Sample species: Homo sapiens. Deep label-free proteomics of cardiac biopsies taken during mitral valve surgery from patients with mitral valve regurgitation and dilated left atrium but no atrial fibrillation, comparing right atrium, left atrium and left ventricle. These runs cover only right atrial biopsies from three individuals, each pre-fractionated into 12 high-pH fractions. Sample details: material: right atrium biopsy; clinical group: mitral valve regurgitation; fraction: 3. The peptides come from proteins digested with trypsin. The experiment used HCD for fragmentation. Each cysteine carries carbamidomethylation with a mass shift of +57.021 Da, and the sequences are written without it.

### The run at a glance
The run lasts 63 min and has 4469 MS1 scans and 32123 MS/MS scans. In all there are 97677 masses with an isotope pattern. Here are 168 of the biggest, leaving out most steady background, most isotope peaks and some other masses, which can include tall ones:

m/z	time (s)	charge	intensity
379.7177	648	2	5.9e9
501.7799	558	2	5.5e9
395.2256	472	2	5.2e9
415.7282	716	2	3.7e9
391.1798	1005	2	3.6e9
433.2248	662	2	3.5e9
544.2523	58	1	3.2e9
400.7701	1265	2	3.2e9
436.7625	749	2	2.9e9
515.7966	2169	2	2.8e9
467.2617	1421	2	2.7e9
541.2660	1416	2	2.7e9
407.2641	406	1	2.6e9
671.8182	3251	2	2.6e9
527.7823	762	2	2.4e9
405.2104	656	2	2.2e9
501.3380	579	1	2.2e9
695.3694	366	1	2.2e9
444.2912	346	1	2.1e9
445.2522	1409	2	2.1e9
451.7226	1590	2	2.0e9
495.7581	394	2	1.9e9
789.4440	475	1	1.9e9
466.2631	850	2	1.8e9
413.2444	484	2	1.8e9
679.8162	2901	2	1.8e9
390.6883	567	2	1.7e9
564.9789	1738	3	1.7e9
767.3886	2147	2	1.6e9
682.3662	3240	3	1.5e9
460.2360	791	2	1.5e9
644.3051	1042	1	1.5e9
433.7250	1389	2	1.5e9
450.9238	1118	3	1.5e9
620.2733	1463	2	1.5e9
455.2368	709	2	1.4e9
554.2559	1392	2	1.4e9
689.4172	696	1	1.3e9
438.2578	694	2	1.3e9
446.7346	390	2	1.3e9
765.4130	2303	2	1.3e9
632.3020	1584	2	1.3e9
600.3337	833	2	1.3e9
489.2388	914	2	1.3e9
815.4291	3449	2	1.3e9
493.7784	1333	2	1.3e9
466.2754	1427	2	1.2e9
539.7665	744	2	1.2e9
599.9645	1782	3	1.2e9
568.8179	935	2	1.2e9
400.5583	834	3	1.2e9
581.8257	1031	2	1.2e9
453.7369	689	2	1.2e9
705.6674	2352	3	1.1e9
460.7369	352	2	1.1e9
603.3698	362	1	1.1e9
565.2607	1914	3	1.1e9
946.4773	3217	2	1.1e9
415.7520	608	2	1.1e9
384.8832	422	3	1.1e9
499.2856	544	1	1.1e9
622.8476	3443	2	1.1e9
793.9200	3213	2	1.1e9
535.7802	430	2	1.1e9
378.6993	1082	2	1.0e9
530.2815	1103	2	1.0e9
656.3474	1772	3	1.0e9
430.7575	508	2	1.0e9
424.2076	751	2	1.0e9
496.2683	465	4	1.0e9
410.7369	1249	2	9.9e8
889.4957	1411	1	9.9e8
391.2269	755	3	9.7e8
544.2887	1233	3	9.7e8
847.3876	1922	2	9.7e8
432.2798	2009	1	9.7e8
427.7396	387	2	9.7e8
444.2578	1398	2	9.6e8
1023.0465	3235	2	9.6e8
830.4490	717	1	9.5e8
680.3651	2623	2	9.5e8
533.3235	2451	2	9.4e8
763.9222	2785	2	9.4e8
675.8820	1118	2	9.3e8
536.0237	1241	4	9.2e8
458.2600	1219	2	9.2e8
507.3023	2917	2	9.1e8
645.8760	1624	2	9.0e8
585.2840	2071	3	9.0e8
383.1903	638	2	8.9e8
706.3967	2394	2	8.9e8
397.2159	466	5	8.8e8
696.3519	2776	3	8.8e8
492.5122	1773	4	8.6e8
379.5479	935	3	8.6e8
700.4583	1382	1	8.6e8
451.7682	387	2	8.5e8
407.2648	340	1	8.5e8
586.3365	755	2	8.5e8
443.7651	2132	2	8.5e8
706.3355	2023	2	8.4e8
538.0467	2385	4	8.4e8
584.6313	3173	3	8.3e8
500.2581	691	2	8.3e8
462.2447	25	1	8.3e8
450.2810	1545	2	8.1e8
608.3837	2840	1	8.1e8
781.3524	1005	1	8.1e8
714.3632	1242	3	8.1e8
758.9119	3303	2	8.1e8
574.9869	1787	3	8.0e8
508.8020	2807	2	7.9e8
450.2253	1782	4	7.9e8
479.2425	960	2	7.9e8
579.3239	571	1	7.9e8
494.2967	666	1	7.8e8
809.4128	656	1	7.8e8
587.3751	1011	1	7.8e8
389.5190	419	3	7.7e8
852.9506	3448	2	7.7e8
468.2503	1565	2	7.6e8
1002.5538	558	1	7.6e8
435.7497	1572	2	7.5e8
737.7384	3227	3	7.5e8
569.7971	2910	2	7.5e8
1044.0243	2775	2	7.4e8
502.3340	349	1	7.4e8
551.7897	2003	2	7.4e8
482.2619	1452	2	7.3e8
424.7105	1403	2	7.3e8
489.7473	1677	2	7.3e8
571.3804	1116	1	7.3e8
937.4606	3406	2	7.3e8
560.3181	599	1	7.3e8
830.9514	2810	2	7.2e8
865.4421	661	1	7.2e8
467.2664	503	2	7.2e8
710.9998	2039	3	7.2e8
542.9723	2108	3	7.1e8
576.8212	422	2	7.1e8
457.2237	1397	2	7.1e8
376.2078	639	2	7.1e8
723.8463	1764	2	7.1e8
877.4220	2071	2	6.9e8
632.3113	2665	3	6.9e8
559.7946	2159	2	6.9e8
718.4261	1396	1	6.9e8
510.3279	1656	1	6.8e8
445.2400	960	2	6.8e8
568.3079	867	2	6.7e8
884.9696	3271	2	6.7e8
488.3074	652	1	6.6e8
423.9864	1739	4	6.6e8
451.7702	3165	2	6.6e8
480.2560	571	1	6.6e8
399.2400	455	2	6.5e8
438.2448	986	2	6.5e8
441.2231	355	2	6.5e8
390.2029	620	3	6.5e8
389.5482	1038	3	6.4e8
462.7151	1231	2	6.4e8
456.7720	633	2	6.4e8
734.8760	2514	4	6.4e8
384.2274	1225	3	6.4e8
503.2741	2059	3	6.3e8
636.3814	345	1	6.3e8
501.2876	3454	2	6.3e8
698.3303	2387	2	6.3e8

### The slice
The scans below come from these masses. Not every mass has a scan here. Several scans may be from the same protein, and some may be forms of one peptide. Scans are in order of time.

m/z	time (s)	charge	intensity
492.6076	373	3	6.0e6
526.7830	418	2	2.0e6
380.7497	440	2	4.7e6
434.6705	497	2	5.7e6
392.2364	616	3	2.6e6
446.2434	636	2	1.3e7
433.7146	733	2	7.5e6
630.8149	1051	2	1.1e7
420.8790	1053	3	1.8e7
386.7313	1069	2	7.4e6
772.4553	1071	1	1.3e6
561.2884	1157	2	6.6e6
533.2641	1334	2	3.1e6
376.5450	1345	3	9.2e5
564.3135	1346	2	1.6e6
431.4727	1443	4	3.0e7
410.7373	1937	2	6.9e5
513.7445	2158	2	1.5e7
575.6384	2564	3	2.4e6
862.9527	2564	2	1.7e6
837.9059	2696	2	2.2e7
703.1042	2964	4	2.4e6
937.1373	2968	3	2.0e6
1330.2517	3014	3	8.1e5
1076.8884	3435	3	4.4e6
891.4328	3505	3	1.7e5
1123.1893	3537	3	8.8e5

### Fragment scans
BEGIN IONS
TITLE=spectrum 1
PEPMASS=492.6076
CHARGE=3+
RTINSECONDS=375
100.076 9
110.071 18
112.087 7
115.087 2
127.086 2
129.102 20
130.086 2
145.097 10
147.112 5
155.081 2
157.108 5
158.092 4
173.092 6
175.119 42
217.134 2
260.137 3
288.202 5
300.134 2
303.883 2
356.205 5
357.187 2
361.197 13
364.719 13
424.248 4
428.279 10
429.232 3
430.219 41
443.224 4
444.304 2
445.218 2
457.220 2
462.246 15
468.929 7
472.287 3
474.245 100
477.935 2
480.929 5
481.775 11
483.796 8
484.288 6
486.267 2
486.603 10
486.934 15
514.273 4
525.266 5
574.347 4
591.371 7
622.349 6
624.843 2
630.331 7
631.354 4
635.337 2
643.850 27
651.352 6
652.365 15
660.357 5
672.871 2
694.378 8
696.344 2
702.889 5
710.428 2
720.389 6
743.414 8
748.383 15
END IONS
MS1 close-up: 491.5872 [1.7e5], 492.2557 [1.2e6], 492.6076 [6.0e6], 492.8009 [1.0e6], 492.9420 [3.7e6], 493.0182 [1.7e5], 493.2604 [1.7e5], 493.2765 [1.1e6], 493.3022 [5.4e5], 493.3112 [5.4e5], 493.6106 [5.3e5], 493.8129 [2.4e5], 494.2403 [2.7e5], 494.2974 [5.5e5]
Labelled peaks:
y1 +R 175.119
y3 +LR 444.304
y4 +F 591.371
y5++ +H 364.719
y7++ +PH 481.775
y10++ +GQR 652.365
y11++ +T 702.889
y11+++ 468.929
b2 +AT 173.092
b5 +GQR 514.273
b7 +PH 748.383
b8++ +H 443.224
b11++ +FLR 651.352
y1-H2O 157.108
y1-NH3 158.092
y4-NH3 574.347
y5-NH3++ 356.205
y10-NH3++ 643.850
y11-NH3++ 694.378
b2-H2O 155.081
a2 145.097
a7 720.389
parent-H2O+++ 486.603
parent-NH3+++ 486.934
imm(H) 110.071
imm(R-NH3) 112.087
Suggested sequence: ATGQRPHHFLRR
Confidence: secure, 99%
Close rivals: none close
Protein: Tryptophan--tRNA ligase, cytoplasmic (WARS1, P23381)

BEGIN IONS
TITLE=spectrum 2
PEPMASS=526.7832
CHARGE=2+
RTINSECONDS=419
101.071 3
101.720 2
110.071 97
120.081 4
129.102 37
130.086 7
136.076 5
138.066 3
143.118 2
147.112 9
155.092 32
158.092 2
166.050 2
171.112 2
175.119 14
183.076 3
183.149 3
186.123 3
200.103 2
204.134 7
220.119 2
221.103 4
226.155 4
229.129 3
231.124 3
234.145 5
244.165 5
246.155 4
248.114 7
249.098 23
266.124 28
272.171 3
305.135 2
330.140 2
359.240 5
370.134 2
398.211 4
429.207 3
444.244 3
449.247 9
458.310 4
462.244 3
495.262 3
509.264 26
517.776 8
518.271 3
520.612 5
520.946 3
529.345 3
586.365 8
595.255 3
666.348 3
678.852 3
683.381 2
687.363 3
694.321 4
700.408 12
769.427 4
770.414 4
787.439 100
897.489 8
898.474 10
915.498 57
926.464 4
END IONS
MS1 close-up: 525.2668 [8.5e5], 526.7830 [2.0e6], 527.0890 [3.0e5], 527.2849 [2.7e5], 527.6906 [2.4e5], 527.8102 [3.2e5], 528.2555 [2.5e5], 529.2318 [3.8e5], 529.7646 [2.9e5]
Labelled peaks:
y1 +R 175.119
y2 +A 246.155
y3 +I 359.240
y4 +V 458.310
y5 +A 529.345
y6 +G 586.365
y7 +N 700.408
y8 +S 787.439
y9 +Q 915.498
b2 +HQ 266.124
b6 595.255
b7 +V 694.321
y1-NH3 158.092
y2-NH3 229.129
y7-NH3 683.381
y8-H2O 769.427
y8-NH3 770.414
y9-H2O 897.489
y9-NH3 898.474
y9-H2O++ 449.247
b2-H2O 248.114
b2-NH3 249.098
parent-H2O++ 517.776
parent-NH3++ 518.271
int(AV-CO) 143.118
int(AV) 171.112
int(QSN) 330.140
imm(Q) 101.071
imm(H) 110.071
Suggested sequence: HQSNGAVIAR
Confidence: secure, 99%
Close rivals: none close
Protein: Phosphatidylinositol-3,5-bisphosphate 3-phosphatase MTMR3 (MTMR3, Q13615)

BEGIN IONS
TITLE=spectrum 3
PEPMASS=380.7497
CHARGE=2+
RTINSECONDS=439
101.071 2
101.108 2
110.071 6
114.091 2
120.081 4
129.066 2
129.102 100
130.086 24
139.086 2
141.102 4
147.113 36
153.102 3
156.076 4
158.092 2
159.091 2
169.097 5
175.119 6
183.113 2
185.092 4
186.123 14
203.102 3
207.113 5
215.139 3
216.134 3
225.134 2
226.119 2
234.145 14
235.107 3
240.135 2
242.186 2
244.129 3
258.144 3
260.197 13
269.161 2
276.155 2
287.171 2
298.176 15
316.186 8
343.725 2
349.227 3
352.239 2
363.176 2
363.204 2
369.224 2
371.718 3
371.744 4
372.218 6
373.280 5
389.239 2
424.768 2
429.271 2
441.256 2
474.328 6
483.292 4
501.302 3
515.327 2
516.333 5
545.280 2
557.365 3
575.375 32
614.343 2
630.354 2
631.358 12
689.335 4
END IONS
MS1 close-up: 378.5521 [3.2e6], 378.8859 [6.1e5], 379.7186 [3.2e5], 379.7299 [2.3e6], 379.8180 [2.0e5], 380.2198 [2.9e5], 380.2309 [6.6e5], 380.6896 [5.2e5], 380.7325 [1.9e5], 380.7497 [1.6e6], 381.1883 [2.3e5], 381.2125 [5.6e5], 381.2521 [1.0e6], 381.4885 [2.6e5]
Labelled peaks:
y1 +K 147.113
y2 +L 260.197
y3 +L 373.280
y4 +T 474.328
y5 +T 575.375
y6++ +K 352.239
b2 +GK 186.123
b3 +T 287.171
b5 +TL 501.302
y1-H2O 129.102
y1-NH3 130.086
y2-H2O 242.186
y5-H2O 557.365
y6-NH3++ 343.725
b2-NH3 169.097
b3-H2O 269.161
b5-H2O 483.292
parent-H2O++ 371.744
int(TTL-H2O) 298.176
int(TTL) 316.186
int(TTLL) 429.271
imm(K) 101.108
Suggested sequence: GKTTLLK
Confidence: uncertain, 50%
Close rivals: GKTTILK [outside chance, 25%]; GKTTLIK [outside chance, 25%]
Protein: ATP-binding cassette sub-family F member 1 (ABCF1, Q8NE71) (or a close relative)

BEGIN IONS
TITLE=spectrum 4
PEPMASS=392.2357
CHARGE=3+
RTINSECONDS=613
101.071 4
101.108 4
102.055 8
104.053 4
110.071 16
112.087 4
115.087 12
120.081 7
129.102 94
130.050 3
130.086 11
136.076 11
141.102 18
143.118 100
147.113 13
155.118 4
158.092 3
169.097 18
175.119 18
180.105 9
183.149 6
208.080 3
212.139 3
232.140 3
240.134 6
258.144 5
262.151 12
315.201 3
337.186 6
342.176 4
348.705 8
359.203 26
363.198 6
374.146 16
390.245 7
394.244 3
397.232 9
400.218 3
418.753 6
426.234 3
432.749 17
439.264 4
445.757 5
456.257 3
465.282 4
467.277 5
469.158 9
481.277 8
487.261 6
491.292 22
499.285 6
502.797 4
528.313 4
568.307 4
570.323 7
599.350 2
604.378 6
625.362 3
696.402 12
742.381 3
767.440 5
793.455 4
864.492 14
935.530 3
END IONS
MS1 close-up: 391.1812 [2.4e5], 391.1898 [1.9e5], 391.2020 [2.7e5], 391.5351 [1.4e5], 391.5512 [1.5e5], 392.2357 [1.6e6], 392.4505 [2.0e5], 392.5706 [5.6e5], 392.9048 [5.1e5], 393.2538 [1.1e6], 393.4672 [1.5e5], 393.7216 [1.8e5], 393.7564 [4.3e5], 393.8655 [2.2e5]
Labelled peaks:
y1 +K 147.113
y3 +SR 390.245
y4 +T 491.292
y5 +L 604.378
b4 499.285
b5 +A 570.323
y1-H2O 129.102
y1-NH3 130.086
b4-H2O 481.277
a1 101.108
imm(Q) 101.071
imm(E) 102.055
imm(R-NH3) 112.087
Suggested sequence: KLQEALTSRK via the M+1 peak
Confidence: favoured, 75%
Close rivals: none close
Protein: Golgin subfamily B member 1 (GOLGB1, Q14789), if the peptide is right

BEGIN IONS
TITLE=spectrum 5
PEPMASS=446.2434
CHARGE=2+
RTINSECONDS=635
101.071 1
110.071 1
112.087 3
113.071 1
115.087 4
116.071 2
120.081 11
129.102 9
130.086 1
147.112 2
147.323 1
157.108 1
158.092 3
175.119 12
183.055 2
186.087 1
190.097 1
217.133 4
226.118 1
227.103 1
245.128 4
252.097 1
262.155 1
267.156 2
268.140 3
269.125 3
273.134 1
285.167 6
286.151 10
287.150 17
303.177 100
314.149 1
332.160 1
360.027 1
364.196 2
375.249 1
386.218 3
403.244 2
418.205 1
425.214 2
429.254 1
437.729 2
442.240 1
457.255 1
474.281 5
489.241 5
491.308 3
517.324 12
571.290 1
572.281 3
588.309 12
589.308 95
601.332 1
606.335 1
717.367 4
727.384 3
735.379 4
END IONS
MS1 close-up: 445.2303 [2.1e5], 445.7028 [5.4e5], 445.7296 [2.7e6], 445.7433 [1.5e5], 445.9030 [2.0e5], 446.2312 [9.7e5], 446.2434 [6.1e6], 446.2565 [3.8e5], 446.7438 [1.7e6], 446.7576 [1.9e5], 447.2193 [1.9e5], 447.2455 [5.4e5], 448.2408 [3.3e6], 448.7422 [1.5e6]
Labelled peaks:
y1 +R 175.119
y2 +Q 303.177
y3 +D 418.205
y4 +A 489.241
y5 +V 588.309
b3 +FRV 403.244
b4 +A 474.281
b5 +D 589.308
b6 +Q 717.367
y1-H2O 157.108
y1-NH3 158.092
y2-H2O 285.167
y2-NH3 286.151
y6-NH3 727.384
y6-NH3++ 364.196
b2-NH3 287.150
b3-NH3 386.218
b4-NH3 457.255
b5-NH3 572.281
a3 375.249
parent-NH3++ 437.729
int(RVAD) 442.240
imm(Q) 101.071
imm(R-NH3) 112.087
imm(F) 120.081
Suggested sequence: FRVADQR
Confidence: secure, 99%
Close rivals: none close
Protein: Cytochrome c oxidase subunit 6C (COX6C, P09669)

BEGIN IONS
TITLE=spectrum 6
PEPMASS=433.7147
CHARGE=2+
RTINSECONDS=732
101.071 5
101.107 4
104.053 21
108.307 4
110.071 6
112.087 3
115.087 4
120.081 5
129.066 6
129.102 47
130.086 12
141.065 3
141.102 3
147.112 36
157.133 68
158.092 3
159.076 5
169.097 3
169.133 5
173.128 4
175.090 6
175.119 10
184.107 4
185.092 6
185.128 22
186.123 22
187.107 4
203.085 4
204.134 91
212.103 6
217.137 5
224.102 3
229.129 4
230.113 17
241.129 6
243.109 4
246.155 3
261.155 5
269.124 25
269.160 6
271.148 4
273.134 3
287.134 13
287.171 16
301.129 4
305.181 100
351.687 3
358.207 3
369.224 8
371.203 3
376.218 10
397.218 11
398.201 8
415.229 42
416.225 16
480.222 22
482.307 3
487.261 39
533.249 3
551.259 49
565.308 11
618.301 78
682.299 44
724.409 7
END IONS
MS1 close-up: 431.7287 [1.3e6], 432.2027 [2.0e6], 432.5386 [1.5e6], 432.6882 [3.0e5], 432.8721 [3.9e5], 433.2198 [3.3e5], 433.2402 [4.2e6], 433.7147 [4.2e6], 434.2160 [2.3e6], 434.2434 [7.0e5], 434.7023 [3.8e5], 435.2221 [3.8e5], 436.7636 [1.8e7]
Labelled peaks:
y1 +R 175.119
y2 +A 246.155
y4 +SM[Oxidation] 480.222
y5 +A 551.259
y6 +M 682.299
b2 +AL 185.128
y1-NH3 158.092
y2-NH3 229.129
y4-CH4SO 416.225
y5-CH4SO 487.261
y5-H2O 533.249
y6-CH4SO 618.301
a2 157.133
imm(M) 104.053
imm(R-NH3) 112.087
Suggested sequence: ALMASM[Oxidation]AR
Confidence: secure, 99%
Close rivals: none close
Protein: Melanoma-associated antigen D2 (MAGED2, Q9UNF1)

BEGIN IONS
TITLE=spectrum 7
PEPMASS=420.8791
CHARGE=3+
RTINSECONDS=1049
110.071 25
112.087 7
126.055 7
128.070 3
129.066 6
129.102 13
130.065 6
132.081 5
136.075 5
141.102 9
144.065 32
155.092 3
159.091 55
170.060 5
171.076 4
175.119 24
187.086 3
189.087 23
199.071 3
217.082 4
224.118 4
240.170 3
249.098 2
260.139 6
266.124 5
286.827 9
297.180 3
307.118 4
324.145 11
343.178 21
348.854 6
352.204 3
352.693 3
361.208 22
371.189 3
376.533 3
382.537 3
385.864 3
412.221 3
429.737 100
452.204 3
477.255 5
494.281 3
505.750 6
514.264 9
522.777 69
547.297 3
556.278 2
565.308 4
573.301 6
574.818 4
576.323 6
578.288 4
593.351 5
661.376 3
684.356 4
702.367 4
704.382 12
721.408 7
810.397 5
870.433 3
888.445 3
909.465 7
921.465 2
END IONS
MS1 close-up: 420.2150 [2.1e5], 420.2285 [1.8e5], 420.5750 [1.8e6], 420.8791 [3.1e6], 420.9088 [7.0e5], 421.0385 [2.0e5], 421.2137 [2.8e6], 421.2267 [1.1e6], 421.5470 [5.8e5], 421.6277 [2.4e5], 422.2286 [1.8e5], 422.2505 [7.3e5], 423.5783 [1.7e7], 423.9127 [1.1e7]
Labelled peaks:
y1 +R 175.119
y3 +YR 494.281
y4 +V 593.351
y4++ 297.180
y5 +Q 721.408
y5++ 361.208
y6++ +H 429.737
y6+++ 286.827
y7++ +W 522.777
y7+++ 348.854
y8++ +T 573.301
y8+++ 382.537
b2 +DT 217.082
y3-NH3 477.255
y4-NH3 576.323
y5-NH3 704.382
y5-NH3++ 352.693
y7-NH3++ 514.264
b2-H2O 199.071
a2 189.087
int(HQ) 266.124
int(WH) 324.145
int(WHQ) 452.204
int(QVYR) 547.297
imm(H) 110.071
imm(R-NH3) 112.087
imm(Y) 136.075
imm(W) 159.091
Suggested sequence: DTWHQVYRR
Confidence: secure, 99%
Close rivals: none close
Protein: Dynamin-like GTPase OPA1, mitochondrial (OPA1, O60313)

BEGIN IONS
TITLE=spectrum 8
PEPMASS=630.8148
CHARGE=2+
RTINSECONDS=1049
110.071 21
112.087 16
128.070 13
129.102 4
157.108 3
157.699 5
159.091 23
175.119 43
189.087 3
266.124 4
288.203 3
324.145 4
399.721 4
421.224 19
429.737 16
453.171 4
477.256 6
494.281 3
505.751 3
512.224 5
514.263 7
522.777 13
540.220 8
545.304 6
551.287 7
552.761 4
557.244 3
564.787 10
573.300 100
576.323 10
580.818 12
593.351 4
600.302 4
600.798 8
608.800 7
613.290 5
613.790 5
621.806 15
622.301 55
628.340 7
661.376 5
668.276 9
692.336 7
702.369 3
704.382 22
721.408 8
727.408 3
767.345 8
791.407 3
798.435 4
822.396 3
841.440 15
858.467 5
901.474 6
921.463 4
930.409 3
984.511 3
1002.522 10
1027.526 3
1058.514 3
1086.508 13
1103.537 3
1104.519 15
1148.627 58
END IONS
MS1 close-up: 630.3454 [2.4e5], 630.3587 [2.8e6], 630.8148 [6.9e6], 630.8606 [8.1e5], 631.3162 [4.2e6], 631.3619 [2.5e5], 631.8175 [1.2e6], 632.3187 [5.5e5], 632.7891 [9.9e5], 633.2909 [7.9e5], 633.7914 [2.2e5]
The same neutral mass as scan 7, at another charge and at about the same time. Recurring here: that scan's y1, y3, y4, y5, y6++, y7++ and y8++.
Labelled peaks:
y1 +R 175.119
y3 +YR 494.281
y4 +V 593.351
y5 +Q 721.408
y6 +H 858.467
y6++ 429.737
y7++ +W 522.777
y8++ +T 573.300
b4 540.220
b5 +Q 668.276
b6 +V 767.345
b7 +Y 930.409
b8 +R 1086.508
y1-H2O 157.108
y3-NH3 477.256
y4-NH3 576.323
y5-NH3 704.382
y6-NH3 841.440
y6-NH3++ 421.224
y7-NH3 1027.526
y7-NH3++ 514.263
y8-NH3++ 564.787
a2 189.087
a4 512.224
a8 1058.514
parent-H2O++ 621.806
parent-NH3++ 622.301
int(HQ) 266.124
int(WH) 324.145
imm(H) 110.071
imm(R-NH3) 112.087
imm(W) 159.091
Suggested sequence: DTWHQVYRR
Confidence: secure, 99%
Close rivals: none close
Protein: Dynamin-like GTPase OPA1, mitochondrial (OPA1, O60313)

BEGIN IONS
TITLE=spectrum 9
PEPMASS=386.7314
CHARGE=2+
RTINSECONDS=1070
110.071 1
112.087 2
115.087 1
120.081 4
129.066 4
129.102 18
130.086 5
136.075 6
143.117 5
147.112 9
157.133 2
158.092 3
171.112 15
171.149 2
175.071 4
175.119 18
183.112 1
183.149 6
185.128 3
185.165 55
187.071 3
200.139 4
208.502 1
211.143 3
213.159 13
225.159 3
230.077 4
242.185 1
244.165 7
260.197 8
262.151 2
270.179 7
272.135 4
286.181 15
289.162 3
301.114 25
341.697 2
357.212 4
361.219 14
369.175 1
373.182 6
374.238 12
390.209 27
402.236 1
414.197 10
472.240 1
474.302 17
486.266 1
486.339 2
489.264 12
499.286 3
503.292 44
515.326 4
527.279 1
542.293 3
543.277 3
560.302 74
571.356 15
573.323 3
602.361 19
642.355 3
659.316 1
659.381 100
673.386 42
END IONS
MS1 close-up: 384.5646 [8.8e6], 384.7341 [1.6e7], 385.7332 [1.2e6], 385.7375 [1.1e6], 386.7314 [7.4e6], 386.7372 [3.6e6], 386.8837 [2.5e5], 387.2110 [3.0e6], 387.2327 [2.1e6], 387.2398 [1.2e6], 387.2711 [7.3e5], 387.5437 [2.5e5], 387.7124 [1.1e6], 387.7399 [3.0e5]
Labelled peaks:
y1 +K 147.112
y2 +L 260.197
y3 +N 374.238
y4 +D 489.264
y5 +A 560.302
y6 +L 673.386
b2 +VL 213.159
y1-H2O 129.102
y1-NH3 130.086
y2-H2O 242.185
y3-NH3 357.212
y4-NH3 472.240
y5-H2O 542.293
y5-NH3 543.277
a2 185.165
int(ADN) 301.114
int(LADN) 414.197
Suggested sequence: VLADNLK
Confidence: secure, 98%
Close rivals: none close
Protein: Golgin subfamily B member 1 (GOLGB1, Q14789) (or a close relative)

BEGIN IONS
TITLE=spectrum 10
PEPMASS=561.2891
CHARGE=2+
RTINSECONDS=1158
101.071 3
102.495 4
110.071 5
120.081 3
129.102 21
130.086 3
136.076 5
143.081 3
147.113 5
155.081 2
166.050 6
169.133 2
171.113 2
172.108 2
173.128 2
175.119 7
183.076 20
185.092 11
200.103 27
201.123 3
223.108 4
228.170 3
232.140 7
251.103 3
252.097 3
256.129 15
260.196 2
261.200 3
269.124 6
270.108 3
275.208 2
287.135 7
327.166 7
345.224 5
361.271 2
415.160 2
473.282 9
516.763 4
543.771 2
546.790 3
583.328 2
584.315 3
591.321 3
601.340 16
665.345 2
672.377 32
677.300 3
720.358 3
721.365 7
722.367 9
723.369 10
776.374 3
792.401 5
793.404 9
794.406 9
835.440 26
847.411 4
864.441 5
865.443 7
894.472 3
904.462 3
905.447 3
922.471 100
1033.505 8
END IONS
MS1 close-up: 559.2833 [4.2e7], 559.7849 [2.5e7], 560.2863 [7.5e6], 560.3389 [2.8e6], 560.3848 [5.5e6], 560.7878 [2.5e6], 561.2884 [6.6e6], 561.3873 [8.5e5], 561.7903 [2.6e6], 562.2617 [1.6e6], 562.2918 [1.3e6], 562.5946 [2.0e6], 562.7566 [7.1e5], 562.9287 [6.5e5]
Labelled peaks:
y1 +R 175.119
y2 +G 232.140
y3 +L 345.224
y4 +Q 473.282
y5 +Q 601.340
y6 +A 672.377
y7 +Y 835.440
y8 +S 922.471
b2 +AQ 200.103
b3 +S 287.135
y5-NH3 584.315
y8-H2O 904.462
y8-NH3 905.447
y9-NH3 1033.505
y9-H2O++ 516.763
b2-NH3 183.076
b3-H2O 269.124
b3-NH3 270.108
a2 172.108
int(LG) 171.113
int(SY-CO) 223.108
int(SY) 251.103
imm(Q) 101.071
imm(Y) 136.076
Suggested sequence: AQSYAQQLGR
Confidence: secure, 99%
Close rivals: none close
Protein: Nitric oxide synthase 3 (NOS3, P29474)

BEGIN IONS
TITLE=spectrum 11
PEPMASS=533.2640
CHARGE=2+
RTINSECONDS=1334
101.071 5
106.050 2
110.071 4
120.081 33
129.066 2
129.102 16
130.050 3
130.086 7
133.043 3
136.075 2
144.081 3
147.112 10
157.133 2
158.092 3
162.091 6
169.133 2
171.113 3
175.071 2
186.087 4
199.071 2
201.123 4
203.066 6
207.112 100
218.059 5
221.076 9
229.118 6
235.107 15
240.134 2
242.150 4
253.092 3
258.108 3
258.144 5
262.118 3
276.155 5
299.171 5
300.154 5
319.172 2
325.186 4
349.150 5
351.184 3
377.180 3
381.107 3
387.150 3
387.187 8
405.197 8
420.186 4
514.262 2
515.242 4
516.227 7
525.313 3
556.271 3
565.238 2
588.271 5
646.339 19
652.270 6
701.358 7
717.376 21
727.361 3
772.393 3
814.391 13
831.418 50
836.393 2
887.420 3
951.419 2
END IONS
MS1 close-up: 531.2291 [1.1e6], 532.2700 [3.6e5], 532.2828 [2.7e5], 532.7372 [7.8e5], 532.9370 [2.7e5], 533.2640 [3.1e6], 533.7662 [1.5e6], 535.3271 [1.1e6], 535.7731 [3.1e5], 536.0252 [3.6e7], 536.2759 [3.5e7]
Labelled peaks:
y1 +K 147.112
y2 +E 276.155
y3 +E 405.197
y5 +LQ 646.339
y6 +A 717.376
y7 +N 831.418
b2 +SF 235.107
b3 +N 349.150
b4 +A 420.186
y1-H2O 129.102
y1-NH3 130.086
y2-H2O 258.144
y3-H2O 387.187
y4-H2O 515.242
y4-NH3 516.227
y7-NH3 814.391
a2 207.112
int(NA-CO) 158.092
int(NA) 186.087
int(LQ) 242.150
int(QE) 258.108
int(FN) 262.118
int(NAL) 299.171
int(QEE) 387.150
imm(Q) 101.071
imm(F) 120.081
Suggested sequence: SFNALQEEK
Confidence: secure, 99%
Close rivals: none close
Protein: Golgin subfamily B member 1 (GOLGB1, Q14789)

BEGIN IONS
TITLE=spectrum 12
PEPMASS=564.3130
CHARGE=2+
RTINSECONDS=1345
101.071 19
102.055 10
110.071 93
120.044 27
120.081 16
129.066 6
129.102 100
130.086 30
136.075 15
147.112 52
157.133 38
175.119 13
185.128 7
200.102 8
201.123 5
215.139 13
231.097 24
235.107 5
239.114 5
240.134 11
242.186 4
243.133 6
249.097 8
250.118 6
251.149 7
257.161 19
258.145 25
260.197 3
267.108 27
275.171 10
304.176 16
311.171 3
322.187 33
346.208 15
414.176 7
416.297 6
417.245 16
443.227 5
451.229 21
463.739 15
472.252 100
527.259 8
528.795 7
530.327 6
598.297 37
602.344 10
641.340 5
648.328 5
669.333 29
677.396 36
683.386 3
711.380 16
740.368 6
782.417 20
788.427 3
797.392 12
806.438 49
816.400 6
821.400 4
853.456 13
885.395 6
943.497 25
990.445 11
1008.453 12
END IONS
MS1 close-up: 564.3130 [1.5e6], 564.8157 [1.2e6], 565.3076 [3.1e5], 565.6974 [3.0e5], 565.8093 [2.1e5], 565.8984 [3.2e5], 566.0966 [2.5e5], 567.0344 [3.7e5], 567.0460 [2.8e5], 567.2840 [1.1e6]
Labelled peaks:
y1 +K 147.112
y2 +Q 275.171
y3 +A 346.208
y4 +A 417.245
y5 +L 530.327
y6 +F 677.396
y7 +E 806.438
y8 +H 943.497
y8++ 472.252
y9++ +I 528.795
b2 +AI 185.128
b3 +H 322.187
b4 +E 451.229
b5 +F 598.297
b6 +L 711.380
b7 +A 782.417
b8 +A 853.456
y1-H2O 129.102
y1-NH3 130.086
y2-H2O 257.161
y2-NH3 258.145
y7-H2O 788.427
y8-NH3++ 463.739
b3-H2O 304.176
a2 157.133
a6 683.386
int(AQ) 200.102
int(HE-CO) 239.114
int(HE-H2O) 249.097
int(IH) 251.149
int(HE) 267.108
int(HEF) 414.176
int(IHEF) 527.259
imm(Q) 101.071
imm(E) 102.055
imm(H) 110.071
imm(F) 120.081
Suggested sequence: AIHEFLAAQK
Confidence: secure, 99%
Close rivals: none close
Protein: Biorientation of chromosomes in cell division protein 1 (BOD1, Q96IK1)

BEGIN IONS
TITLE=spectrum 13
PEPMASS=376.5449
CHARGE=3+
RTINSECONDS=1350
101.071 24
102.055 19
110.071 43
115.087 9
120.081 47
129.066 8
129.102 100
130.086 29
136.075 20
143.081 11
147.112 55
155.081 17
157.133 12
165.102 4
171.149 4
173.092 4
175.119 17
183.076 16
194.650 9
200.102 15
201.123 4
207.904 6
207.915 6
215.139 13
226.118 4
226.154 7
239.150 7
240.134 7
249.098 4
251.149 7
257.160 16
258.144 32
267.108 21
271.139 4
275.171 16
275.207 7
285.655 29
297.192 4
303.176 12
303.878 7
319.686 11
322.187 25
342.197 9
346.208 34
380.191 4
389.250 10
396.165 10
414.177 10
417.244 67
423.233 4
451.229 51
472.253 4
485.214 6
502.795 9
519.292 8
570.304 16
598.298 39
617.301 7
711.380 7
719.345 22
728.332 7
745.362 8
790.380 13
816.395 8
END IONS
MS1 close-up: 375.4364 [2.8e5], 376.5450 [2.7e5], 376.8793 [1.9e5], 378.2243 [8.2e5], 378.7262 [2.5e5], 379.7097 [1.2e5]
The same neutral mass as scan 12, at another charge and at about the same time. The peaks in common include that scan's b4, b5, b6, y1, y2, y3, y4 and y8++.
Labelled peaks:
y1 +K 147.112
y2 +Q 275.171
y3 +A 346.208
y4 +A 417.244
y8++ 472.253
b3 +AIH 322.187
b4 +E 451.229
b4++ 226.118
b5 +F 598.298
b6 +L 711.380
y1-H2O 129.102
y1-NH3 130.086
y2-H2O 257.160
y2-NH3 258.144
a2 157.133
a4 423.233
a5 570.304
int(AA-CO) 115.087
int(AA) 143.081
int(AQ) 200.102
int(HE-H2O) 249.098
int(IH) 251.149
int(HE) 267.108
int(AAQ) 271.139
int(IHE) 380.191
int(HEF-H2O) 396.165
int(HEF) 414.177
imm(Q) 101.071
imm(E) 102.055
imm(H) 110.071
imm(F) 120.081
Suggested sequence: AIHEFLAAQK
Confidence: secure, 99%
Close rivals: none close
Protein: Biorientation of chromosomes in cell division protein 1 (BOD1, Q96IK1)

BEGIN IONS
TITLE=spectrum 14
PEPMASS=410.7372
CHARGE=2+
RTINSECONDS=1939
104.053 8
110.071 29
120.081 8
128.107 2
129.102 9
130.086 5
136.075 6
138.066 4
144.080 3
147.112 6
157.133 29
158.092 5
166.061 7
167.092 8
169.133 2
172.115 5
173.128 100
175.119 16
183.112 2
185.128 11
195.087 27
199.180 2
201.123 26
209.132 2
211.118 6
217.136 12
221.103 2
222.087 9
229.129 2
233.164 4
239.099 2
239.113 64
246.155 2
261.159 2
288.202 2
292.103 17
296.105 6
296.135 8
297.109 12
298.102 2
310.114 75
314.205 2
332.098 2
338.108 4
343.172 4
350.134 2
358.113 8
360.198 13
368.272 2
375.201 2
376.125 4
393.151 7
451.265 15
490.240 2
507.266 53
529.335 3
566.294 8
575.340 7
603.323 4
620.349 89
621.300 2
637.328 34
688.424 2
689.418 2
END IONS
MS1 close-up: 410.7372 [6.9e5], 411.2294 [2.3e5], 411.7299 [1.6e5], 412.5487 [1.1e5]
Labelled peaks:
y1 +R 175.119
y2 +A 246.155
y3 +N 360.198
y4 +F 507.266
y5 +L 620.349
b2 +SL 201.123
b3 +L 314.205
y1-NH3 158.092
y2-NH3 229.129
y3-NH3 343.172
y4-NH3 490.240
y5-NH3 603.323
b2-H2O 183.112
a2 173.128
int(LFN) 375.201
imm(F) 120.081
Suggested sequence: SLLFNAR
Confidence: secure, 99%
Close rivals: none close
Protein: Nipped-B-like protein (NIPBL, Q6KC79)

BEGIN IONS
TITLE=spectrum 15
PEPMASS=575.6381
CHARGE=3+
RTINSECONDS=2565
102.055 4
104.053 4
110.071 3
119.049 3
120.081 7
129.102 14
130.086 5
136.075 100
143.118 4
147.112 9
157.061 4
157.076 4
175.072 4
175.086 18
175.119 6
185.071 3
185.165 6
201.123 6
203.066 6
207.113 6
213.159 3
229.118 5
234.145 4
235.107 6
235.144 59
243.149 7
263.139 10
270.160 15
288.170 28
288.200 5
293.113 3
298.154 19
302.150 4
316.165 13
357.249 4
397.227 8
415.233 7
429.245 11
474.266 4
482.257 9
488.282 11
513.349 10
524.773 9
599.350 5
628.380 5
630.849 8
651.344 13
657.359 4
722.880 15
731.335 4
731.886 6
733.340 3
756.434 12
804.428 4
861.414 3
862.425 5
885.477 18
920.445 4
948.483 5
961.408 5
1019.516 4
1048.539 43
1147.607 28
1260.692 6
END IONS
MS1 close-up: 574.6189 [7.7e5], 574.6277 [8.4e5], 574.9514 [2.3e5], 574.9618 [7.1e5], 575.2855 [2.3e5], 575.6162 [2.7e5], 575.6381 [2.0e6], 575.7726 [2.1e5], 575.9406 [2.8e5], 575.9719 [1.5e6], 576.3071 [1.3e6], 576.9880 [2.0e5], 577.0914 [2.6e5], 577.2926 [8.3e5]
Labelled peaks:
y1 +K 147.112
y3 +PL 357.249
y4 +R 513.349
y5 +D 628.380
y6 +Q 756.434
y7 +E 885.477
y8 +Y 1048.539
y8++ 524.773
y9 +V 1147.607
y10 +L 1260.692
y10++ 630.849
y11++ +W[Oxidation] 731.886
b2 +YV 263.139
y1-H2O 129.102
y1-NH3 130.086
y11-H2O++ 722.880
a2 235.144
int(LV-CO) 185.165
int(LV) 213.159
int(W[Oxidation]L-CO) 288.170
int(YE) 293.113
int(VW[Oxidation]) 302.150
int(W[Oxidation]L) 316.165
int(VW[Oxidation]L) 415.233
imm(E) 102.055
imm(Y) 136.075
Suggested sequence: YVW[Oxidation]LVYEQDRPLK
Confidence: probable, 90%
Close rivals: none close
Protein: Phosphatidylethanolamine-binding protein 1 (PEBP1, P30086)

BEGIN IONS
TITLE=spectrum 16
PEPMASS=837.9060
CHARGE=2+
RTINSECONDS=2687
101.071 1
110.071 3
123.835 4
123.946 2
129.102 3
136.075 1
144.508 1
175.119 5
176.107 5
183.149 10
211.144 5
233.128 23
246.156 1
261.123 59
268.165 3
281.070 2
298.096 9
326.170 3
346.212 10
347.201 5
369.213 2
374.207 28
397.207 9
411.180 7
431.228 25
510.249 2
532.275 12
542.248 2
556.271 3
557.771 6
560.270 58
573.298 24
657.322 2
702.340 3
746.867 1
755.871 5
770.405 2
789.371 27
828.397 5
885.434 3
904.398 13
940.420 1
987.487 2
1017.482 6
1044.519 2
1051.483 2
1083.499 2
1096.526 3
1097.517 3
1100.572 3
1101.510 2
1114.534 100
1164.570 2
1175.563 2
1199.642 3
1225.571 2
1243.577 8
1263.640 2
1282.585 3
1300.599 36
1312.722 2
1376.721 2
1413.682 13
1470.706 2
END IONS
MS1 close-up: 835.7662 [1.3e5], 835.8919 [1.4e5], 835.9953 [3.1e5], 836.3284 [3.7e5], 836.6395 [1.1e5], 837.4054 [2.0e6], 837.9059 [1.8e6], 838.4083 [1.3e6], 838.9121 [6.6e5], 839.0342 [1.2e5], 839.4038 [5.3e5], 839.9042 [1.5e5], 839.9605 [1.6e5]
Labelled peaks: -
Suggested sequence: no peptide assigned

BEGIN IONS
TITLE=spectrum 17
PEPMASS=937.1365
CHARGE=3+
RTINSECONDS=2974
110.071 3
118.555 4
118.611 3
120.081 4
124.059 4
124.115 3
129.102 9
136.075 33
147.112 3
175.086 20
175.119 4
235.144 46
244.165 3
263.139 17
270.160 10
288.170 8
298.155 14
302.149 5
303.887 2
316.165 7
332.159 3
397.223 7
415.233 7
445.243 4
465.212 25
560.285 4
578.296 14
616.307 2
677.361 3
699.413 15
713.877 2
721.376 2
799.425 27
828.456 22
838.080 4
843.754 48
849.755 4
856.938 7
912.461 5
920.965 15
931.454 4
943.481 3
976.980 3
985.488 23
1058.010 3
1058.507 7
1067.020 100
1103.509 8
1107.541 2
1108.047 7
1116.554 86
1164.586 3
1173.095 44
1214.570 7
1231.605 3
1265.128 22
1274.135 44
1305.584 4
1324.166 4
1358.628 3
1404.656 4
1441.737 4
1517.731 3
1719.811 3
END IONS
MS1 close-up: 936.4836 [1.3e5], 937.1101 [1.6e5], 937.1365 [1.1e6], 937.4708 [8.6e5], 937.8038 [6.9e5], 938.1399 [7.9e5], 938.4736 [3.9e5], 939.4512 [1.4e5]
Relative to scan 15, the neutral mass is about 1084.50 Da heavier. Recurring here: that scan's b2. Shifted by that mass, divided by the ion's charge: scan 15's y1 to 1231.605 (y10 here), y3 to 1441.737 (y12 here), y8++ to 1067.020 (y17++ here), y10++ to 1173.095 (y19++ here), y11++ to 1274.135 (y20++ here).
Labelled peaks:
y1 +R 175.119
y6 699.413
y7 +E 828.456
y8 +D 943.481
y9 +C 1103.509
y10 +K 1231.605
y10++ 616.307
y12 +PL 1441.737
y12++ 721.376
y13++ +R 799.425
y14++ +D 856.938
y15++ +Q 920.965
y16++ +E 985.488
y17++ +Y 1067.020
y18++ +V 1116.554
y19++ +L 1173.095
y20++ +W[Oxidation] 1274.135
y20+++ 849.755
b2 +YV 263.139
b3 +W[Oxidation] 465.212
b4 +L 578.296
b5 +V 677.361
y10-NH3 1214.570
y15-NH3++ 912.461
y16-NH3++ 976.980
y17-H2O++ 1058.010
y17-NH3++ 1058.507
y18-H2O++ 1107.541
y18-NH3++ 1108.047
y19-NH3++ 1164.586
y20-H2O++ 1265.128
b4-H2O 560.285
a2 235.144
parent-NH3+++ 931.454
int(W[Oxidation]L-CO) 288.170
int(VW[Oxidation]) 302.149
int(W[Oxidation]L) 316.165
int(VW[Oxidation]L) 415.233
imm(Y) 136.075
Suggested sequence: YVW[Oxidation]LVYEQDRPLKCDEPILSNR
Confidence: probable, 90%
Close rivals: none close
Protein: Phosphatidylethanolamine-binding protein 1 (PEBP1, P30086)

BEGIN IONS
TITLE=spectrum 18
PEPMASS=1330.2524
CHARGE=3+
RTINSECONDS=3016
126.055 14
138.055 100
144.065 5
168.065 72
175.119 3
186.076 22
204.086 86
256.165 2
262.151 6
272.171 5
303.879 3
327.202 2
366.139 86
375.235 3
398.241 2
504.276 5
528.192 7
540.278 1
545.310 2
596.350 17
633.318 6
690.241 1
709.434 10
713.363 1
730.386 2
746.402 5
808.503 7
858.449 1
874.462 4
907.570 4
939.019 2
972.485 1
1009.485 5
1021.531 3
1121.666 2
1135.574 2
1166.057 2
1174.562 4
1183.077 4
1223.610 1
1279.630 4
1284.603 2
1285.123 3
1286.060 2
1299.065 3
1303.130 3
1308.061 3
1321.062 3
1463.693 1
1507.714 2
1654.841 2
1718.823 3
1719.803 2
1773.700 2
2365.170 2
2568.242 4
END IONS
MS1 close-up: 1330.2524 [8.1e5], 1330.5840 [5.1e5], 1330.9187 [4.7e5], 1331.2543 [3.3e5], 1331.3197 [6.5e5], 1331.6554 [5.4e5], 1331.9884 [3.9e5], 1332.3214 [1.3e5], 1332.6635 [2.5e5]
Labelled peaks:
y1 +R 175.119
y2 +S 262.151
y3 +I 375.235
y4 +E 504.276
y5 +E 633.318
y6 +L 746.402
y7 +Q 874.462
y8 +F 1021.531
y9 +N 1135.574
y11 +GS 1279.630
y13 +NN 1507.714
b3 +AAL 256.165
b4 +A 327.202
b5 +A 398.241
b6 +F 545.310
b8 +NA 730.386
b9 +Q 858.449
b10 +N 972.485
b8-NH3 713.363
HexNAc fragment 138.055
HexNAc fragment 144.065
HexNAc-2H2O 168.065
HexNAc-H2O 186.076
HexNAc 204.086
HexHexNAc 366.139
Hex2HexNAc 528.192
Y0++ 1183.077
Y0 2365.170
Y1 2568.242
Suggested sequence: AALAAFNAQNN[Glycan:HexNAc4Hex5]GSNFQLEEISR via the M+1 peak
Confidence: probable, 90%
Close rivals: none close
Protein: Alpha-2-HS-glycoprotein (AHSG, P02765)

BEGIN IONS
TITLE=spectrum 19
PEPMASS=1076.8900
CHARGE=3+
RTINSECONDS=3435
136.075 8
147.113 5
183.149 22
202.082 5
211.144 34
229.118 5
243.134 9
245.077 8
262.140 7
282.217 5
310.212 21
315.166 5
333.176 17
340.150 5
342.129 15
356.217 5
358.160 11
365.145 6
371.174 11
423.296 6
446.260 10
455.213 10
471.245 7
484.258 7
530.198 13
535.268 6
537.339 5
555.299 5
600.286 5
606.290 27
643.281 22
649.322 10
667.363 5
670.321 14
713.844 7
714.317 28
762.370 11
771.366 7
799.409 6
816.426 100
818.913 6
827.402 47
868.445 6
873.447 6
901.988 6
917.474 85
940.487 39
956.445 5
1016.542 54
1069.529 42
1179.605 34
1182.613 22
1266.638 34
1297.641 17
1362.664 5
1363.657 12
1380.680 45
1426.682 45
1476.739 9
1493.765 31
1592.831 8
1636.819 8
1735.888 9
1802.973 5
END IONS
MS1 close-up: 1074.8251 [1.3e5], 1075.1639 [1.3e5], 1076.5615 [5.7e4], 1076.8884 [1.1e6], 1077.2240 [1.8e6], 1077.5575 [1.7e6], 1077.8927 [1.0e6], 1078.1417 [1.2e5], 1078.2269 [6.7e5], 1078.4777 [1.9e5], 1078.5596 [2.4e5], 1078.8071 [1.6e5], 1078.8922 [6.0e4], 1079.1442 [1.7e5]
Labelled peaks:
y1 +K 147.113
y2 +D 262.140
y3 +A 333.176
y4 +I 446.260
y5 +C 606.290
y7 +PI 816.426
y8 +T 917.474
y9 +V 1016.542
y10 +Y 1179.605
y11 +S 1266.638
y12 +N 1380.680
y13 +L 1493.765
y14 +V 1592.831
y16 +PL 1802.973
y16++ 901.988
b4 530.198
b5 +I 643.281
b6 +A 714.317
b7 +L 827.402
b8 +L 940.487
b9 +E 1069.529
b9++ 535.268
b10 +L 1182.613
b11 +D 1297.641
b11++ 649.322
b12 +E 1426.682
b12++ 713.844
b13++ +P 762.370
b14 +L 1636.819
b14++ 818.913
b15 +V 1735.888
b15++ 868.445
y3-H2O 315.166
y12-H2O 1362.664
y12-NH3 1363.657
y13-NH3 1476.739
a7 799.409
int(PL-CO) 183.149
int(NS) 202.082
int(PL) 211.144
int(DI) 229.118
int(LE) 243.134
int(DE) 245.077
int(PLV) 310.212
int(ELD-H2O) 340.150
int(DEP) 342.129
int(LLE) 356.217
int(ELD) 358.160
int(NSY) 365.145
int(PIC) 371.174
int(PLVL) 423.296
int(LDEP) 455.213
int(LELD) 471.245
int(PICI) 484.258
int(PLVLN) 537.339
int(PICIA) 555.299
int(PICIAD) 670.321
imm(Y) 136.075
Suggested sequence: YNHDIALLELDEPLVLNSYVTPICIADK
Confidence: secure, 99%
Close rivals: none close
Protein: Coagulation factor IX (F9, P00740)

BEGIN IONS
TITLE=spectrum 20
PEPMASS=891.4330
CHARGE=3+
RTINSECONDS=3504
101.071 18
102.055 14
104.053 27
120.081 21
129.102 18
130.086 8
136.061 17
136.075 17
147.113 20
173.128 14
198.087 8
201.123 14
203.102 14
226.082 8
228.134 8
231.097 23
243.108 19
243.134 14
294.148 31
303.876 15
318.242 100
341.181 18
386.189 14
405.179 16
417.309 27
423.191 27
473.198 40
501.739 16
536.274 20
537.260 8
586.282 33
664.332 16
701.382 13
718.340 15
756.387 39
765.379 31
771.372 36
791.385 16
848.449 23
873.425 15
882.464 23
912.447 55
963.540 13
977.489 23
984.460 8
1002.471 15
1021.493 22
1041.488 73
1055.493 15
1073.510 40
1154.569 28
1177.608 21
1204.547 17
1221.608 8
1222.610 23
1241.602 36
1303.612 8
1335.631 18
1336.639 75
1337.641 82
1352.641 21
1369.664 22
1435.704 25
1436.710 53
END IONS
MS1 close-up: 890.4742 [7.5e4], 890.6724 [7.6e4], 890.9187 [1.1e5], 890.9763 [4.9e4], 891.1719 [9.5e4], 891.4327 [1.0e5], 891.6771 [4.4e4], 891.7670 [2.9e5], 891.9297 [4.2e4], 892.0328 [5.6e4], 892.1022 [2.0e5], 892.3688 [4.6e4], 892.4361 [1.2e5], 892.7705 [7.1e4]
Labelled peaks:
y1 +K 147.113
y2 +M[Oxidation] 294.148
y3 +E 423.191
y4 +I 536.274
y5 +Q 664.332
y6 +T 765.379
y7 +F 912.447
y8 +E 1041.488
y9 +I 1154.569
y10 +S 1241.602
y11 +Q 1369.664
b2 +TE 231.097
b4 +NQ 473.198
b5 +I 586.282
b8 +SSL 873.425
b9 +E 1002.471
b10 +A 1073.510
b11 +M 1204.547
b12 +V 1303.612
y1-H2O 129.102
y1-NH3 130.086
y3-H2O 405.179
y6-CH4SO 701.382
y7-CH4SO 848.449
y8-CH4SO 977.489
y10-CH4SO 1177.608
y11-NH3 1352.641
y13-H2O++ 791.385
b9-H2O 984.460
b10-H2O 1055.493
a2 203.102
parent++ 1336.639
int(IS-CO) 173.128
int(IS) 201.123
int(VQ) 228.134
int(NQ) 243.108
int(LE) 243.134
imm(Q) 101.071
imm(E) 102.055
imm(M) 104.053
imm(F) 120.081
Suggested sequence: TENQISSLEAMVQSIEFTQIEM[Oxidation]K
Confidence: secure, 99%
Close rivals: none close
Protein: Charged multivesicular body protein 6 (CHMP6, Q96FZ7)

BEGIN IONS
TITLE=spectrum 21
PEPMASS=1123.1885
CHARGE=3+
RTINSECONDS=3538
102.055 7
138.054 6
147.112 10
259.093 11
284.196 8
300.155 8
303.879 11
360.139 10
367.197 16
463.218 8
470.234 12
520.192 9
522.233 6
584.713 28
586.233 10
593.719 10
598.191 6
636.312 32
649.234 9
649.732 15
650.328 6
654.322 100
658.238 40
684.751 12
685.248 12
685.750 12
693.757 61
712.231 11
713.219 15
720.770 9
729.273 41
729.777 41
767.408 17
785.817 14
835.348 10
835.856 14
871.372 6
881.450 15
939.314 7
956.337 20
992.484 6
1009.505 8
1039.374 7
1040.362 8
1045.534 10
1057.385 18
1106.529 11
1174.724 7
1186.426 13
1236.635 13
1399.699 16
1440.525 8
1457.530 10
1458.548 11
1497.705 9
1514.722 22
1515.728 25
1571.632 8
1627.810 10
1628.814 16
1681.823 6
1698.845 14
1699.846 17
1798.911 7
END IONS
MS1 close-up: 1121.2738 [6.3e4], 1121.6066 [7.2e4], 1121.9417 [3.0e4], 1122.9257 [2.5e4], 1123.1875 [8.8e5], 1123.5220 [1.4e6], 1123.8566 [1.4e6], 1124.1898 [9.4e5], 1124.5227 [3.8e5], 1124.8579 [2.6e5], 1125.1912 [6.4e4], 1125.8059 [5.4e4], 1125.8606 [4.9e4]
Labelled peaks:
y1 +K 147.112
y3 +GY 367.197
y5 +PW[Trp->Kynurenin] 654.322
y6 +L 767.408
y7 +N 881.450
y8 +Q 1009.505
y10 +IN 1236.635
y11 +Y 1399.699
y12 +D 1514.722
y13 +I 1627.810
y14 +A 1698.845
b8 956.337
b9 +T 1057.385
b10 +E 1186.426
b13 +EAA 1457.530
y8-NH3 992.484
y9-NH3 1106.529
y12-NH3 1497.705
y14-NH3 1681.823
b5-NH3 598.191
b6-H2O 712.231
b6-NH3 713.219
b8-NH3 939.314
b9-H2O 1039.374
b9-NH3 1040.362
b13-NH3 1440.525
int(EE) 259.093
int(ALV) 284.196
int(AID) 300.155
int(ETE) 360.139
int(AIDY) 463.218
int(INQN) 470.234
int(PETEE) 586.233
imm(E) 102.055
y12 iso1 1515.728
y13 iso1 1628.814
y14 iso1 1699.846
Suggested sequence: QPNCDDPETEEAALVAIDYINQNLPW[Trp->Kynurenin]GYK
Confidence: probable, 90%
Close rivals: none close
Protein: Alpha-2-HS-glycoprotein (AHSG, P02765)

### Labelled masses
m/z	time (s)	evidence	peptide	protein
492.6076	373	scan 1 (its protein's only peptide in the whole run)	ATGQRPHHFLRR	WARS1 (rests on one peptide)
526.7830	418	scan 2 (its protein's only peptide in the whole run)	HQSNGAVIAR	MTMR3 (rests on one peptide)
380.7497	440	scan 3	GKTTLLK (I or L uncertain)	ABCF1 (or a close relative)
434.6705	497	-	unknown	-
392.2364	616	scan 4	KLQEALTSRK via the M+1 peak (uncertain)	GOLGB1, if the peptide is right
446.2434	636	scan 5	FRVADQR	COX6C
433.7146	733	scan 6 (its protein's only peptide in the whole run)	ALMASM[Oxidation]AR	MAGED2 (rests on one peptide)
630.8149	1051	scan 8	DTWHQVYRR	OPA1
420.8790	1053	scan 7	DTWHQVYRR	OPA1
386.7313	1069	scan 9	VLADNLK	GOLGB1 (or a close relative)
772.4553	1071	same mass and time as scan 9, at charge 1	VLADNLK	GOLGB1 (or a close relative)
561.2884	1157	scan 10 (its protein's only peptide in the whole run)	AQSYAQQLGR	NOS3 (rests on one peptide)
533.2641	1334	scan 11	SFNALQEEK	GOLGB1
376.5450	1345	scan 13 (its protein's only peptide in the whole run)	AIHEFLAAQK	BOD1 (rests on one peptide)
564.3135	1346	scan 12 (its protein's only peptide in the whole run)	AIHEFLAAQK	BOD1 (rests on one peptide)
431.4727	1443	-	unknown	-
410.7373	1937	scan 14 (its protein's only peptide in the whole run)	SLLFNAR	NIPBL (rests on one peptide)
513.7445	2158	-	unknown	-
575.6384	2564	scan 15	YVW[Oxidation]LVYEQDRPLK	PEBP1
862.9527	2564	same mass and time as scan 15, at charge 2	YVW[Oxidation]LVYEQDRPLK	PEBP1
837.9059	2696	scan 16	unknown	-
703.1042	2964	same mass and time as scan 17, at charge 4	YVW[Oxidation]LVYEQDRPLKCDEPILSNR	PEBP1
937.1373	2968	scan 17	YVW[Oxidation]LVYEQDRPLKCDEPILSNR	PEBP1
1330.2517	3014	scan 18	AALAAFNAQNN[Glycan:HexNAc4Hex5]GSNFQLEEISR via the M+1 peak	AHSG
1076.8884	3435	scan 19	YNHDIALLELDEPLVLNSYVTPICIADK	F9
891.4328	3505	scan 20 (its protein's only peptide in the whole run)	TENQISSLEAMVQSIEFTQIEM[Oxidation]K	CHMP6 (rests on one peptide)
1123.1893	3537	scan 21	QPNCDDPETEEAALVAIDYINQNLPW[Trp->Kynurenin]GYK	AHSG

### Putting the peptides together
- Scans 9 and 11: 2 peptides of Golgin subfamily B member 1 (GOLGB1, Q14789). These scans cover residues 2094-2100 and 2589-2597 of its 3259 residues. 1 of the peptides could also come from a close relative. Scan 4 may belong here too.
- Scans 15 and 17: 2 peptides of Phosphatidylethanolamine-binding protein 1 (PEBP1, P30086). These scans cover residues 120-141 of its 187 residues.
- Scans 18 and 21: 2 peptides of Alpha-2-HS-glycoprotein (AHSG, P02765). These scans cover residues 29-57 and 166-187 of its 367 residues.